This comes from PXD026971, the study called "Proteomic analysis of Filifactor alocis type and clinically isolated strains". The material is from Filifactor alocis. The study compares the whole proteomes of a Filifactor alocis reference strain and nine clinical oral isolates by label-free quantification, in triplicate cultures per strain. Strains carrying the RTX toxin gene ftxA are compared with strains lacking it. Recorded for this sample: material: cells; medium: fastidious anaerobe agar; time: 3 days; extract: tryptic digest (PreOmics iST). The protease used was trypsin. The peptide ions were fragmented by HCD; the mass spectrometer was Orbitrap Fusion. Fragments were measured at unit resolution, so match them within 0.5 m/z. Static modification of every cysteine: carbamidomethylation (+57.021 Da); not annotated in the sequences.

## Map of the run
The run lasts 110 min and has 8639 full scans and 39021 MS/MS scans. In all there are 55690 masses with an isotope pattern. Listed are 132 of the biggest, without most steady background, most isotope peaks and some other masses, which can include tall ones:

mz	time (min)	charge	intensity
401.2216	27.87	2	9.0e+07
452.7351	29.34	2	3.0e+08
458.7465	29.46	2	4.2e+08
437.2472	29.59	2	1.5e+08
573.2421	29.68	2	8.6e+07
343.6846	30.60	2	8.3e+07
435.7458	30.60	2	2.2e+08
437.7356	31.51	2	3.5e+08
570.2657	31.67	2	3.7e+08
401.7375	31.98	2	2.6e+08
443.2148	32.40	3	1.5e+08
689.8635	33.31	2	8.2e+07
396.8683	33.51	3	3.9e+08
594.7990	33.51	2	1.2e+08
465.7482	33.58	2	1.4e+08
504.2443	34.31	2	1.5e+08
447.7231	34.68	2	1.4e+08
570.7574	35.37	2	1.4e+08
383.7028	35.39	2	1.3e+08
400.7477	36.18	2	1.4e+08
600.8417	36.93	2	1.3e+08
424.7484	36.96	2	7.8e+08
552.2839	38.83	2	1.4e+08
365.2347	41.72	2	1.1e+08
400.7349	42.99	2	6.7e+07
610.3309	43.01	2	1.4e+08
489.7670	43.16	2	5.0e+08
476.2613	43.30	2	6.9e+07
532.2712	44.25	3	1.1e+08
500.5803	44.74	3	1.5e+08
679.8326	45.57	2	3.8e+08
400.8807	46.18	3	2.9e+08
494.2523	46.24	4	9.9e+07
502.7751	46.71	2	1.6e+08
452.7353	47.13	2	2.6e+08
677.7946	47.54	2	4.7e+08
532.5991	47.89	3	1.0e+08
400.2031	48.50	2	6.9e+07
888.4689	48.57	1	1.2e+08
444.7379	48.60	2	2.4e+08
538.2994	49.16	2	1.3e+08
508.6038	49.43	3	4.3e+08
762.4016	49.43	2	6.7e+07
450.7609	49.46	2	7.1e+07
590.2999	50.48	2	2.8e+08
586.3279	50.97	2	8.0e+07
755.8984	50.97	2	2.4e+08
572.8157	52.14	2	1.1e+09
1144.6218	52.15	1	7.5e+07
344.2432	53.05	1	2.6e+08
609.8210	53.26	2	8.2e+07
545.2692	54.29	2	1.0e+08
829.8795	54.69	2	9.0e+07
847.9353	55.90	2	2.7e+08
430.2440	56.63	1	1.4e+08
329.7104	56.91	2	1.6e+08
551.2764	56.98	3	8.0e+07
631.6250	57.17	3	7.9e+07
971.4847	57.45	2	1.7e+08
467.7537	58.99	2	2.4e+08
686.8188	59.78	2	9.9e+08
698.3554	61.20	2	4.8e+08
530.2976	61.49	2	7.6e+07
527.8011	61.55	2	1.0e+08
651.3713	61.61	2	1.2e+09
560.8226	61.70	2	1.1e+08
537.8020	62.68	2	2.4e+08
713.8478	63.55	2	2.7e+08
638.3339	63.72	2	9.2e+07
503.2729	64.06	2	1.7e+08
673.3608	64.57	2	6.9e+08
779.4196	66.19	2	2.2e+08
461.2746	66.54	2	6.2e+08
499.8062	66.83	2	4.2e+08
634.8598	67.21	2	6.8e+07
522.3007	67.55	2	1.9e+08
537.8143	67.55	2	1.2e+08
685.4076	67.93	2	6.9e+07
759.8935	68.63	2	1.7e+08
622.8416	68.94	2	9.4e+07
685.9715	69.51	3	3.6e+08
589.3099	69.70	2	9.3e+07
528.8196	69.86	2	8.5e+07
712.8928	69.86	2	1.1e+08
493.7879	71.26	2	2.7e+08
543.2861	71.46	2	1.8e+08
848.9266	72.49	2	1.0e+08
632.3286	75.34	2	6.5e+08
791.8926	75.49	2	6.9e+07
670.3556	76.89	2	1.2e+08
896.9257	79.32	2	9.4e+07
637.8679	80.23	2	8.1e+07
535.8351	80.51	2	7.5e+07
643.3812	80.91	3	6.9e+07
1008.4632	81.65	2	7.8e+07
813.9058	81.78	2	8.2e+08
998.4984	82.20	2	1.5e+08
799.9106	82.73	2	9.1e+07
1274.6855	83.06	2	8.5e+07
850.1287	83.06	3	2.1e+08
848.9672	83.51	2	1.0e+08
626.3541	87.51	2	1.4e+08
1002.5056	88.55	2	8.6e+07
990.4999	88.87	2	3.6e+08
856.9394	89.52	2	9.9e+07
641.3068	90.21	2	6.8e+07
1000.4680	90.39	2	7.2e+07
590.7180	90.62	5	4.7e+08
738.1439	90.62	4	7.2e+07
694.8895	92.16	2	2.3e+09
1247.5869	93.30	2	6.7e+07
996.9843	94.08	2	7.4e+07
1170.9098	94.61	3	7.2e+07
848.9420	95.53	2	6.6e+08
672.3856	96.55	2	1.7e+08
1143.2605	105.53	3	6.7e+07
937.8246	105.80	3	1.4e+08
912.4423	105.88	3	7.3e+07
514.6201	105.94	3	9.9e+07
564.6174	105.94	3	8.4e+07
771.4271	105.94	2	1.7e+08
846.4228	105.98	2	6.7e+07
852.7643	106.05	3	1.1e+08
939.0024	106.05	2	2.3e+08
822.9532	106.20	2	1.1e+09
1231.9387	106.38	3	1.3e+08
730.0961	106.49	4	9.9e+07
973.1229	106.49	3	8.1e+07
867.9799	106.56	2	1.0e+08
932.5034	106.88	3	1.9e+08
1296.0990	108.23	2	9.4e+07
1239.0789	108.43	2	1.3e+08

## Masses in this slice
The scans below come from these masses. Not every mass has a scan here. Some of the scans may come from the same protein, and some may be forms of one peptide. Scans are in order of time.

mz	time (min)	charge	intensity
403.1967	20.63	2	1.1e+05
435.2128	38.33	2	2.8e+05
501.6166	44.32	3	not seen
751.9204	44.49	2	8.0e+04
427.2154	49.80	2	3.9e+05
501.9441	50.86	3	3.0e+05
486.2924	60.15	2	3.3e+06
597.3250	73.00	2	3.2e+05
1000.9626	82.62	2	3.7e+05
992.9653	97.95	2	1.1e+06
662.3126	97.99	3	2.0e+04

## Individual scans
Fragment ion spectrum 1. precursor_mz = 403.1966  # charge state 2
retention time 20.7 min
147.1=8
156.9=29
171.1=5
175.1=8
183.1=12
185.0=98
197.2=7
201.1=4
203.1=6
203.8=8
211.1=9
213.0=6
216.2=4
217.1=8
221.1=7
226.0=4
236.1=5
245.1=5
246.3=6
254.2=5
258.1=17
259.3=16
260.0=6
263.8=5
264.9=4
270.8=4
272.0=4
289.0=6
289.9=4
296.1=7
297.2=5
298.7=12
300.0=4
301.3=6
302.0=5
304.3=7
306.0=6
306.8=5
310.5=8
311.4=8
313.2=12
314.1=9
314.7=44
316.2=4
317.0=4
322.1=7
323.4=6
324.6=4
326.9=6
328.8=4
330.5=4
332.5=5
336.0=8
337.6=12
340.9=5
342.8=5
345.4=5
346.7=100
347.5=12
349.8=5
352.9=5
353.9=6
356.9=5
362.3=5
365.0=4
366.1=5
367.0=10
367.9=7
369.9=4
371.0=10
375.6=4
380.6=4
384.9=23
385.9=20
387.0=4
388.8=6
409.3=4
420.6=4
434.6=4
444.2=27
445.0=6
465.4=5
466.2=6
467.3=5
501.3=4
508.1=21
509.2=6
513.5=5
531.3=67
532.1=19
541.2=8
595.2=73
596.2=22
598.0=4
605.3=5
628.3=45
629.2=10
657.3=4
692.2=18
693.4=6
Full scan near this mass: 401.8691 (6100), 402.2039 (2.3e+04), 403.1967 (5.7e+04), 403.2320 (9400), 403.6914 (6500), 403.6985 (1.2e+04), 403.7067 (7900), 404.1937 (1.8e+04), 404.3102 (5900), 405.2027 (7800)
Suggested sequence: unassigned

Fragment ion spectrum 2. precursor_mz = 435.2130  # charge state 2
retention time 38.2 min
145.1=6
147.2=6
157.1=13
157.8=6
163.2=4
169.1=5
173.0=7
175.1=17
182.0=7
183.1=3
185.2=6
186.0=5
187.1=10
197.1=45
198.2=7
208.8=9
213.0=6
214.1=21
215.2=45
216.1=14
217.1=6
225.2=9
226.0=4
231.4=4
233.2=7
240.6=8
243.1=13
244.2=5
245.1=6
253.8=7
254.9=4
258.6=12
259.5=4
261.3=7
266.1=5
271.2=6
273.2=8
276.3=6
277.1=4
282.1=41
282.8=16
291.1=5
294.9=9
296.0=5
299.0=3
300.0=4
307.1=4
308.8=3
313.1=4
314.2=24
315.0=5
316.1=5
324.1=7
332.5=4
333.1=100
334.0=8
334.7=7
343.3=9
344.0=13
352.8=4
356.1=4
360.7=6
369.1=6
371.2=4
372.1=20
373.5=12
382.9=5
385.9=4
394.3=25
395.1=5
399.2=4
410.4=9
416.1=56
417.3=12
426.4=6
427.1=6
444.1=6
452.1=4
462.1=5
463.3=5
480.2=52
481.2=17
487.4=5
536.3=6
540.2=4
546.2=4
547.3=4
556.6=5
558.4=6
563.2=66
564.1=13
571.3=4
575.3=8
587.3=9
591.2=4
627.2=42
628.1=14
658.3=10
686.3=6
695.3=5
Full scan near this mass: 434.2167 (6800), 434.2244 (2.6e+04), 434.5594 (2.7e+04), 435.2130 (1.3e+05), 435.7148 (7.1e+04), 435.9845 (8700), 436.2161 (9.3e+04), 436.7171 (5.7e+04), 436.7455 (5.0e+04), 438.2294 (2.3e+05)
Suggested sequence: ELFM(ox)GTR, very strong
Assigned peaks: 157.1 is y1-H2O+, 175.1 is y1+, 215.2 is a2+, 225.2 is b2-H2O+, 240.6 is y4++, 243.1 is b2+, 314.2 is y5++, 316.1 is y3-NH3+, 333.1 is y3+, 480.2 is y4+, 481.2 is y4+ 13C, 627.2 is y5+, 628.1 is y5+ 13C, 695.3 is b6+

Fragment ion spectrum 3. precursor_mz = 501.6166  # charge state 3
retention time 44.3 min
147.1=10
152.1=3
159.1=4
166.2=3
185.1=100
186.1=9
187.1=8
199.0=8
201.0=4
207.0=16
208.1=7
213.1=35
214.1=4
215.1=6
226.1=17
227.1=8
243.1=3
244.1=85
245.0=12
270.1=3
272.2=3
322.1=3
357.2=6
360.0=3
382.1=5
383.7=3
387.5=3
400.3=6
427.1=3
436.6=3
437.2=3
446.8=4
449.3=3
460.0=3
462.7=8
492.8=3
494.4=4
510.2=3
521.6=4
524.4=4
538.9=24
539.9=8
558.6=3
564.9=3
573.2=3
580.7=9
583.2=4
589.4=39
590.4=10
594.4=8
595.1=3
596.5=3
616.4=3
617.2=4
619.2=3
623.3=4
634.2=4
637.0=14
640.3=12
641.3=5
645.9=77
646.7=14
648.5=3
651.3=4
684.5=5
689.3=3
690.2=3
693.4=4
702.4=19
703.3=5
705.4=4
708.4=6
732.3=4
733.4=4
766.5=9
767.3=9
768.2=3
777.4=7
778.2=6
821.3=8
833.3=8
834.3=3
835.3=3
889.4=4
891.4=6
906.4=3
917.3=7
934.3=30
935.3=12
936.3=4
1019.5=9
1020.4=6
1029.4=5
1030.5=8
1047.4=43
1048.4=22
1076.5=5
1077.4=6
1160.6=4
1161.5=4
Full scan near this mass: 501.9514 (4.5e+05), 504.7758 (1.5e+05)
Suggested sequence: VILTGQNHGPEIPK, very strong
Assigned peaks: 147.1 is y1+, 185.1 is a2+, 213.1 is b2+, 226.1 is y2-H2O+, 244.1 is y2+, 357.2 is y3+, 538.9 is y10++, 583.2 is y5+, 589.4 is y11++, 594.4 is b6-H2O+, 637.0 is y12-H2O++, 640.3 is y6+, 641.3 is y6+ 13C, 645.9 is y12++, 702.4 is y13++, 708.4 is b7-H2O+, 777.4 is y7+, 891.4 is y8+, 1019.5 is y9+, 1020.4 is y9+ 13C, 1076.5 is y10+

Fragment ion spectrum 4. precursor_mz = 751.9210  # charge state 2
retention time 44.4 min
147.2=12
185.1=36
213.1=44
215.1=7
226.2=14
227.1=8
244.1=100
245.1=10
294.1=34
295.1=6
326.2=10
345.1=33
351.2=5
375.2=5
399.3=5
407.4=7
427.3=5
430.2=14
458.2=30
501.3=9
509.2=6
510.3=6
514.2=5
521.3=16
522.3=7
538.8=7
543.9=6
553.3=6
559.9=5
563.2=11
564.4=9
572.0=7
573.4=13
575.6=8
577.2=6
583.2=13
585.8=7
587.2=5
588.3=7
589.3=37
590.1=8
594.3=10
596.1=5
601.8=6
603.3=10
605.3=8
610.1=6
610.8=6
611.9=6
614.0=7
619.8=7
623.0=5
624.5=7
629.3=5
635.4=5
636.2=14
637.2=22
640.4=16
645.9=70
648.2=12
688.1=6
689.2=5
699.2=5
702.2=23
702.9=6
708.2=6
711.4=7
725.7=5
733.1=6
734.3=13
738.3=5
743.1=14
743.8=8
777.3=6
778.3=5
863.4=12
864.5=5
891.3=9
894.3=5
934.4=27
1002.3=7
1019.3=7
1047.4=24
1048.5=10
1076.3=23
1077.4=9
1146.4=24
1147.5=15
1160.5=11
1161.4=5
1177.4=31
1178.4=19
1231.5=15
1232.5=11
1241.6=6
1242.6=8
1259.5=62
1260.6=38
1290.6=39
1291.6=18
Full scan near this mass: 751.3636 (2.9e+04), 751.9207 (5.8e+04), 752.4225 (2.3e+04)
The same neutral mass as scan 3, in a different charge state and at about the same time. Recurring here: that scan's y7+, y8+, y9+, y10+, y10++, y11++, y12++ and y13++.
Suggested sequence: VILTGQNHGPEIPK, very strong
Assigned peaks: 185.1 is a2+, 213.1 is b2+, 244.1 is y2+, 326.2 is b3+, 427.3 is b4+, 510.3 is y9++, 538.8 is y10++, 583.2 is y5+, 589.3 is y11++, 594.3 is b6-H2O+, 645.9 is y12++, 702.2 is y13++, 743.1 is precursor-H2O++, 777.3 is y7+, 863.4 is b8+, 864.5 is b8+ 13C, 891.3 is y8+, 1002.3 is y9-NH3+, 1019.3 is y9+, 1076.3 is y10+, 1077.4 is y10+ 13C, 1146.4 is b11+, 1147.5 is b11+ 13C, 1160.5 is y11-NH3+, 1161.4 is y11-NH3+ 13C, 1177.4 is y11+, 1178.4 is y11+ 13C, 1231.5 is a12+, 1241.6 is b12-H2O+, 1242.6 is b12-NH3+, 1259.5 is b12+, 1260.6 is b12+ 13C, 1290.6 is y12+, 1291.6 is y12+ 13C

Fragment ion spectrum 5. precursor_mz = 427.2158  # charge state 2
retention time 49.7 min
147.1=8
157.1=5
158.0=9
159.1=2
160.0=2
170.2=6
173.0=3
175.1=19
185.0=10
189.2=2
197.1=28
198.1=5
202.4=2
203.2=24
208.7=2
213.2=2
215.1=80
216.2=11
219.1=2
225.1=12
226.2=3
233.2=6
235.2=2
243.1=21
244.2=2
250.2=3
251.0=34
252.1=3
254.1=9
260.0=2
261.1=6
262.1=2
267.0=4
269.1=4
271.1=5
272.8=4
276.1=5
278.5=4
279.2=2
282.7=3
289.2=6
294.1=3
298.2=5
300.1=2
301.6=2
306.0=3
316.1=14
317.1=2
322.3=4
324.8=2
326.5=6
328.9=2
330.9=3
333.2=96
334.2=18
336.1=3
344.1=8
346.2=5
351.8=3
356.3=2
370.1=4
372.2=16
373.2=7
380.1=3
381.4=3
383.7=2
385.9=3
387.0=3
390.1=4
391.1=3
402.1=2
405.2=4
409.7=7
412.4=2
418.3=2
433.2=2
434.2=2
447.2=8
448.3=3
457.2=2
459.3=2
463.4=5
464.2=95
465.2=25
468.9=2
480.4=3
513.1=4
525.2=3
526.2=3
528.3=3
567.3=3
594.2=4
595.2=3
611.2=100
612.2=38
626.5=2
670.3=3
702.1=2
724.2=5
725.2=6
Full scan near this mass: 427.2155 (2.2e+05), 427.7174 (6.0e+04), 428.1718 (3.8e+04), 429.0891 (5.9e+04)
Against scan 2, this peptide measures about 15.99 Da lighter. Shared peaks include that scan's b2+, y1+ and y3+. Shifted by that mass: scan 2's y4+ to 464.2, y5+ to 611.2.
Suggested sequence: ELFMGTR, very strong
Assigned peaks: 157.1 is y1-H2O+, 158.0 is y1-NH3+, 175.1 is y1+, 215.1 is a2+, 225.1 is b2-H2O+, 243.1 is b2+, 276.1 is y2+, 316.1 is y3-NH3+, 333.2 is y3+, 372.2 is b3-H2O+, 390.1 is b3+, 447.2 is y4-NH3+, 448.3 is y4-NH3+ 13C, 464.2 is y4+, 465.2 is y4+ 13C, 611.2 is y5+, 612.2 is y5+ 13C

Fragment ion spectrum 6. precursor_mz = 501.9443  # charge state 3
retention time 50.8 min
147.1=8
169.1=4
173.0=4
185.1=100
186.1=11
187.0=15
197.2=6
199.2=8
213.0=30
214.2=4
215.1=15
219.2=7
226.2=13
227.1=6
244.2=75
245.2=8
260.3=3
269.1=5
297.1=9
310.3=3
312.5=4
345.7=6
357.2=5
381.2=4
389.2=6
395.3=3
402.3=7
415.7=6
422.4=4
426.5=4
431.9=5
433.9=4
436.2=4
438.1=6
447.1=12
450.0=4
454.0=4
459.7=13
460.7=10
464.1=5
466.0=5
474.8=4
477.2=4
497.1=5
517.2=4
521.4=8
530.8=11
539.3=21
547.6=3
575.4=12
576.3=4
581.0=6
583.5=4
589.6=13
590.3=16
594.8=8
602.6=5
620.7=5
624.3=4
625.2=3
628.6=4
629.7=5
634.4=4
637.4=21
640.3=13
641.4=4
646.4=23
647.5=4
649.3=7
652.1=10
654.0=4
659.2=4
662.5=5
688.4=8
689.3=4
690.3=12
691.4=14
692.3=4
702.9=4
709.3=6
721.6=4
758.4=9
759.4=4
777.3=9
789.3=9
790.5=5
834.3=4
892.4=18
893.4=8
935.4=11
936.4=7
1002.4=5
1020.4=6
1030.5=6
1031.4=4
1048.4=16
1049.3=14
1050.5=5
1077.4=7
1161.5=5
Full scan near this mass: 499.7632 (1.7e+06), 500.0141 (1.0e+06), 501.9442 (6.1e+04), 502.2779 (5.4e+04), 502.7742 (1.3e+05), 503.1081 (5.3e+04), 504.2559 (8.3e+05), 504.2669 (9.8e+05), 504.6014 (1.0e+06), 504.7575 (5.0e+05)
Against scan 3, the neutral mass is about 0.98 Da heavier. Shared peaks include scan 3's y2+, y3+, y6+, y7+, y10++, y11++, y12++ and y13++.
Suggested sequence: VILTGQN(deam)HGPEIPK, strong
Assigned peaks: 147.1 is y1+, 185.1 is a2+, 213.0 is b2+, 226.2 is y2-H2O+, 244.2 is y2+, 357.2 is y3+, 389.2 is y7++, 447.1 is y8++, 539.3 is y10++, 589.6 is y11++, 637.4 is y12-H2O++, 640.3 is y6+, 641.4 is y6+ 13C, 646.4 is y12++, 702.9 is y13++, 777.3 is y7+, 892.4 is y8+, 893.4 is y8+ 13C, 1020.4 is y9+, 1077.4 is y10+

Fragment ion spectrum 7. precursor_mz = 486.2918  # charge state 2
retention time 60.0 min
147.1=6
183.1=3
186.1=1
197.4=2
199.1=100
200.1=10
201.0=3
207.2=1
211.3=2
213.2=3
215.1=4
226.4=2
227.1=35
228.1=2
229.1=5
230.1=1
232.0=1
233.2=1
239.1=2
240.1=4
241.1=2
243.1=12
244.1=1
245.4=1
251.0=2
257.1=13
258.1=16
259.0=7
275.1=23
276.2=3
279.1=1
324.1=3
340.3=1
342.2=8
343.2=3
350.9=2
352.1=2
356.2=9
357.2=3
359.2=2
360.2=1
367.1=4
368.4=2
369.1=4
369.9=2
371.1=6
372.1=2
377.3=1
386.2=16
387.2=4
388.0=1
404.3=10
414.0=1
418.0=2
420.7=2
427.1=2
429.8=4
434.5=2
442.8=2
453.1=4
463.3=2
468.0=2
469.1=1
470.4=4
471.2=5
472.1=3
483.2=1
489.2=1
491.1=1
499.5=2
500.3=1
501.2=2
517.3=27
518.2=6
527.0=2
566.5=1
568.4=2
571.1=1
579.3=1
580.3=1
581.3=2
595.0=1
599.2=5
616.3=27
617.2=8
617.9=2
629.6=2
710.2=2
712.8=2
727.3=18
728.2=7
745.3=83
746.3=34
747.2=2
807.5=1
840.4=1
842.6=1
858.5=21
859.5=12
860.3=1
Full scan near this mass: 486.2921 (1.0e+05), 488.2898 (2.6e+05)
Suggested sequence: LLEVLEQK, very strong
Assigned peaks: 147.1 is y1+, 199.1 is a2+, 227.1 is b2+, 257.1 is y2-H2O+, 258.1 is y2-NH3+, 275.1 is y2+, 356.2 is b3+, 357.2 is b3+ 13C, 386.2 is y3-H2O+, 404.3 is y3+, 429.8 is y7++, 517.3 is y4+, 518.2 is y4+ 13C, 599.2 is y5-NH3+, 616.3 is y5+, 617.2 is y5+ 13C, 727.3 is y6-H2O+, 728.2 is y6-H2O+ 13C, 745.3 is y6+, 746.3 is y6+ 13C, 858.5 is y7+, 859.5 is y7+ 13C

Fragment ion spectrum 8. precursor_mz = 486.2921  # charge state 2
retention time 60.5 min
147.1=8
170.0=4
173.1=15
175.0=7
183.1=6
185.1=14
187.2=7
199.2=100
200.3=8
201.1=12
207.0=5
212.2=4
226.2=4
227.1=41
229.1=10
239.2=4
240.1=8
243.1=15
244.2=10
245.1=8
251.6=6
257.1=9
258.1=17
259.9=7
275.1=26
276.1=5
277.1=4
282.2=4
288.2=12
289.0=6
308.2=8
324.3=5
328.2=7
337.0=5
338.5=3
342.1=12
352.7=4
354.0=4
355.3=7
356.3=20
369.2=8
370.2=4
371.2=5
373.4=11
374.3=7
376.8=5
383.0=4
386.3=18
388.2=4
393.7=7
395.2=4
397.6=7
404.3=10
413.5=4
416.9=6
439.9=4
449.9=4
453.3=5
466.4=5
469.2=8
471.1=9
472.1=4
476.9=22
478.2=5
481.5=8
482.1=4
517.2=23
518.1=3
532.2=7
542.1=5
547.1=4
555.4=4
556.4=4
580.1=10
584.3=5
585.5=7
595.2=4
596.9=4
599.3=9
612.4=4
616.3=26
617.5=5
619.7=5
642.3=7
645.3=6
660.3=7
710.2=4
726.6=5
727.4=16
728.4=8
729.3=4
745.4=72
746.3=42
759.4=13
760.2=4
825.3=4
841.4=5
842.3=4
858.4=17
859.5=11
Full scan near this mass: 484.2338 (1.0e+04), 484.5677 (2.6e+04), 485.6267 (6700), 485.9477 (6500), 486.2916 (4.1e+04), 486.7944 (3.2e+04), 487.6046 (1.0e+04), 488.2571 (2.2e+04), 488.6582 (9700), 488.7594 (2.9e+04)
The same precursor as scan 7 and at about the same time. Recurring here: scan 7's b2+, b3+, y1+, y2+, y4+, y5+, y6+ and y7+.
Suggested sequence: LLEVLEQK, very strong
Assigned peaks: 147.1 is y1+, 199.2 is a2+, 227.1 is b2+, 257.1 is y2-H2O+, 258.1 is y2-NH3+, 275.1 is y2+, 328.2 is a3+, 356.3 is b3+, 373.4 is y6++, 517.2 is y4+, 518.1 is y4+ 13C, 616.3 is y5+, 727.4 is y6-H2O+, 745.4 is y6+, 746.3 is y6+ 13C, 825.3 is b7+, 841.4 is y7-NH3+, 858.4 is y7+, 859.5 is y7+ 13C

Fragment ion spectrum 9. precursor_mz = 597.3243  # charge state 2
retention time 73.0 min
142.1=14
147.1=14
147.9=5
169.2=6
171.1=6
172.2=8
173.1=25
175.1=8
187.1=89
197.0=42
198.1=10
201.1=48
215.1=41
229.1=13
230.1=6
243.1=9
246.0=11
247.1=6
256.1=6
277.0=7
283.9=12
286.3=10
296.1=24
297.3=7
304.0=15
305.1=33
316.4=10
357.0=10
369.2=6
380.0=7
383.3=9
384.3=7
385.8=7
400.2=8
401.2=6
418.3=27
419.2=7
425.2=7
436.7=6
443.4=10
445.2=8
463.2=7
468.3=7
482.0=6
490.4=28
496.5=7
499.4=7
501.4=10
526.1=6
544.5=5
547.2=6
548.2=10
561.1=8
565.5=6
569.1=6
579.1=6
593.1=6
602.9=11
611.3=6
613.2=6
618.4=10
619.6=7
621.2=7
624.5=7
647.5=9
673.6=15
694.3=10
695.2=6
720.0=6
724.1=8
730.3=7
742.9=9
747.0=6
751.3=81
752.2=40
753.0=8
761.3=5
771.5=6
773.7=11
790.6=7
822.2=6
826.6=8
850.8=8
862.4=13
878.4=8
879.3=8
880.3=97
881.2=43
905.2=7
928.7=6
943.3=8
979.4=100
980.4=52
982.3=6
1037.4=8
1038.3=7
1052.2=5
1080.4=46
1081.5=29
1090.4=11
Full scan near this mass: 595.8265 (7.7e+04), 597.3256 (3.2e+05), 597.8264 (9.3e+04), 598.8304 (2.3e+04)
Suggested sequence: ITVEGFEIGTK, very strong
Assigned peaks: 147.1 is y1+, 187.1 is a2+, 197.0 is b2-H2O+, 215.1 is b2+, 296.1 is b3-H2O+, 305.1 is y3+, 400.2 is y4-H2O+, 418.3 is y4+, 419.2 is y4+ 13C, 425.2 is b4-H2O+, 490.4 is y9++, 547.2 is y5+, 694.3 is y6+, 751.3 is y7+, 752.2 is y7+ 13C, 862.4 is y8-H2O+, 880.3 is y8+, 881.2 is y8+ 13C, 979.4 is y9+, 980.4 is y9+ 13C, 1080.4 is y10+, 1081.5 is y10+ 13C

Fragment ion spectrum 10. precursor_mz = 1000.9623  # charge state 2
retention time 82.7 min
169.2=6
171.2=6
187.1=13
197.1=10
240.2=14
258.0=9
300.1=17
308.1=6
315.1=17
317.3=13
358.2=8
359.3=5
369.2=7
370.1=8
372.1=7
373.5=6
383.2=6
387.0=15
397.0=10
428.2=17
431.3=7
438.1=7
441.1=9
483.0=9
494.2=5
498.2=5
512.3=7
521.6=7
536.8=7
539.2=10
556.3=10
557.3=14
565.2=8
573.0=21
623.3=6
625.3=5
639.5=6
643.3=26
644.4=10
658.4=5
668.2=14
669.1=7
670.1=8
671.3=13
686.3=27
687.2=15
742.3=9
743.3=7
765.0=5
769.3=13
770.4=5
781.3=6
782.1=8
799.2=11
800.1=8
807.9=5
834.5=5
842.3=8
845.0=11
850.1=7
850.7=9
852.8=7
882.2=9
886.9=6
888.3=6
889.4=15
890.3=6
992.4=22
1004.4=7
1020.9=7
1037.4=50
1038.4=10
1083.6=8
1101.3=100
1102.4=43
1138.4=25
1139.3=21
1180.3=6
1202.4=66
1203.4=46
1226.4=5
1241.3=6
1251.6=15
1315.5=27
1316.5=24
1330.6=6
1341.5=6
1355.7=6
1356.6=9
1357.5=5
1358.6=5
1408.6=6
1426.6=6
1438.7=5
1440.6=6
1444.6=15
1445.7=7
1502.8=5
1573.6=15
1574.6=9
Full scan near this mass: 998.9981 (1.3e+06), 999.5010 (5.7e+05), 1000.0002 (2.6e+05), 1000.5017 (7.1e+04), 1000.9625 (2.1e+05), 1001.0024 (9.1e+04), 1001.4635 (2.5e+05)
Suggested sequence: IGEQEEITPDFVSDM(ox)FK, very strong
Assigned peaks: 171.2 is b2+, 300.1 is b3+, 428.2 is b4+, 441.1 is y3+, 539.2 is b5-H2O+ or y4-NH3+, 556.3 is y4+, 557.3 is b5+, 625.3 is y5-H2O+, 643.3 is y5+, 644.4 is y5+ 13C, 668.2 is b6-H2O+, 686.3 is b6+, 687.2 is b6+ 13C, 742.3 is y6+, 781.3 is b7-H2O+, 782.1 is b7-NH3+, 799.2 is b7+, 889.4 is y7+, 890.3 is y7+ 13C, 1004.4 is y8+, 1101.3 is y9+, 1102.4 is y9+ 13C, 1202.4 is y10+, 1203.4 is y10+ 13C, 1315.5 is y11+, 1316.5 is y11+ 13C, 1330.6 is a12+, 1341.5 is b12-NH3+, 1426.6 is y12-H2O+, 1444.6 is y12+, 1573.6 is y13+, 1574.6 is y13+ 13C

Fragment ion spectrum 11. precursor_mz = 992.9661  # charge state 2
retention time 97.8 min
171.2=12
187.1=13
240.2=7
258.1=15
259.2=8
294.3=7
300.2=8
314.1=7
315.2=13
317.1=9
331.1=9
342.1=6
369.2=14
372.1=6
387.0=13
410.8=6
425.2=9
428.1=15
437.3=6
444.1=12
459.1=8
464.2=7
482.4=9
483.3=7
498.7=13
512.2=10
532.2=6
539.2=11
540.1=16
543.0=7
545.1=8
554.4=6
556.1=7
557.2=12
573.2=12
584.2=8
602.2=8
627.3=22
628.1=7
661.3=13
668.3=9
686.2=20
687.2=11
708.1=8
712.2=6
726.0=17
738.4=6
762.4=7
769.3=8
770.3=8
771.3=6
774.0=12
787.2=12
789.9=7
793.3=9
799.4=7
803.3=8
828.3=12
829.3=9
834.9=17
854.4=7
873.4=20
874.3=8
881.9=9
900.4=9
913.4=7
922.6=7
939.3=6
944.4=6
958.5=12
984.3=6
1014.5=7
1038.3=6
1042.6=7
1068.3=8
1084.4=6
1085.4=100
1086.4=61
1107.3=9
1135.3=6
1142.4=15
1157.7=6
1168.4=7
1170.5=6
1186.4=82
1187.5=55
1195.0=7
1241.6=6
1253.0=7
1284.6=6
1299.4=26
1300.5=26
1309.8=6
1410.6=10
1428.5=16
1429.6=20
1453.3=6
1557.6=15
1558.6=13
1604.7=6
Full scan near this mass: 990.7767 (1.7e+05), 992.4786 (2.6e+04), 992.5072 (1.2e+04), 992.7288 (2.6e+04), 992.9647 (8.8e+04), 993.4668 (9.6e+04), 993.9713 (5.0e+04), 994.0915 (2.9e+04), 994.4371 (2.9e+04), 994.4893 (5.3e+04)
Compared with scan 10, the neutral mass is about 15.99 Da lighter. Shared peaks include that scan's b3+, b4+, b5+, b6+ and b7+. Shifted by that mass: that scan's y3+ to 425.2, y5+ to 627.3, y7+ to 873.4, y9+ to 1085.4, y10+ to 1186.4.
Suggested sequence: IGEQEEITPDFVSDMFK, very strong
Assigned peaks: 300.2 is b3+, 425.2 is y3+, 428.1 is b4+, 539.2 is b5-H2O+, 540.1 is y4+ or b5-NH3+, 557.2 is b5+, 627.3 is y5+, 628.1 is y5+ 13C, 668.3 is b6-H2O+, 686.2 is b6+, 687.2 is b6+ 13C, 708.1 is y6-H2O+, 799.4 is b7+, 873.4 is y7+, 874.3 is y7+ 13C, 900.4 is b8+, 1068.3 is y9-NH3+, 1084.4 is a10+, 1085.4 is y9+, 1086.4 is y9+ 13C, 1168.4 is y10-H2O+, 1186.4 is y10+, 1187.5 is y10+ 13C, 1299.4 is y11+, 1300.5 is y11+ 13C, 1410.6 is y12-H2O+, 1428.5 is y12+, 1557.6 is y13+, 1558.6 is y13+ 13C

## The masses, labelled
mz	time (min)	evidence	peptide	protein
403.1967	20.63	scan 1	unlabelled	-
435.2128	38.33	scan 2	ELFM(ox)GTR	gltX
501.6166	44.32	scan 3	VILTGQNHGPEIPK	gltX
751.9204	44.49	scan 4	VILTGQNHGPEIPK	gltX
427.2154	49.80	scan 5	ELFMGTR	gltX
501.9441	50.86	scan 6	VILTGQN(deam)HGPEIPK	gltX
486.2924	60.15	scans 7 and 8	LLEVLEQK	gltX
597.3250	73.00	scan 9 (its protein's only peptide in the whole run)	ITVEGFEIGTK	Peptidase family T4 (D6GSW1) (rests on one peptide)
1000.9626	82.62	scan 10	IGEQEEITPDFVSDM(ox)FK	gltX
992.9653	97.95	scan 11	IGEQEEITPDFVSDMFK	gltX
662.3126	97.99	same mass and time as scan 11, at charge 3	IGEQEEITPDFVSDMFK	gltX

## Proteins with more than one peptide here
- Scans 2, 3, 4, 5, 6, 7, 8, 10 and 11: 4 peptides of Glutamate--tRNA ligase (gltX, D6GU14). These scans cover residues 414-438 and 450-470 of its 495 residues.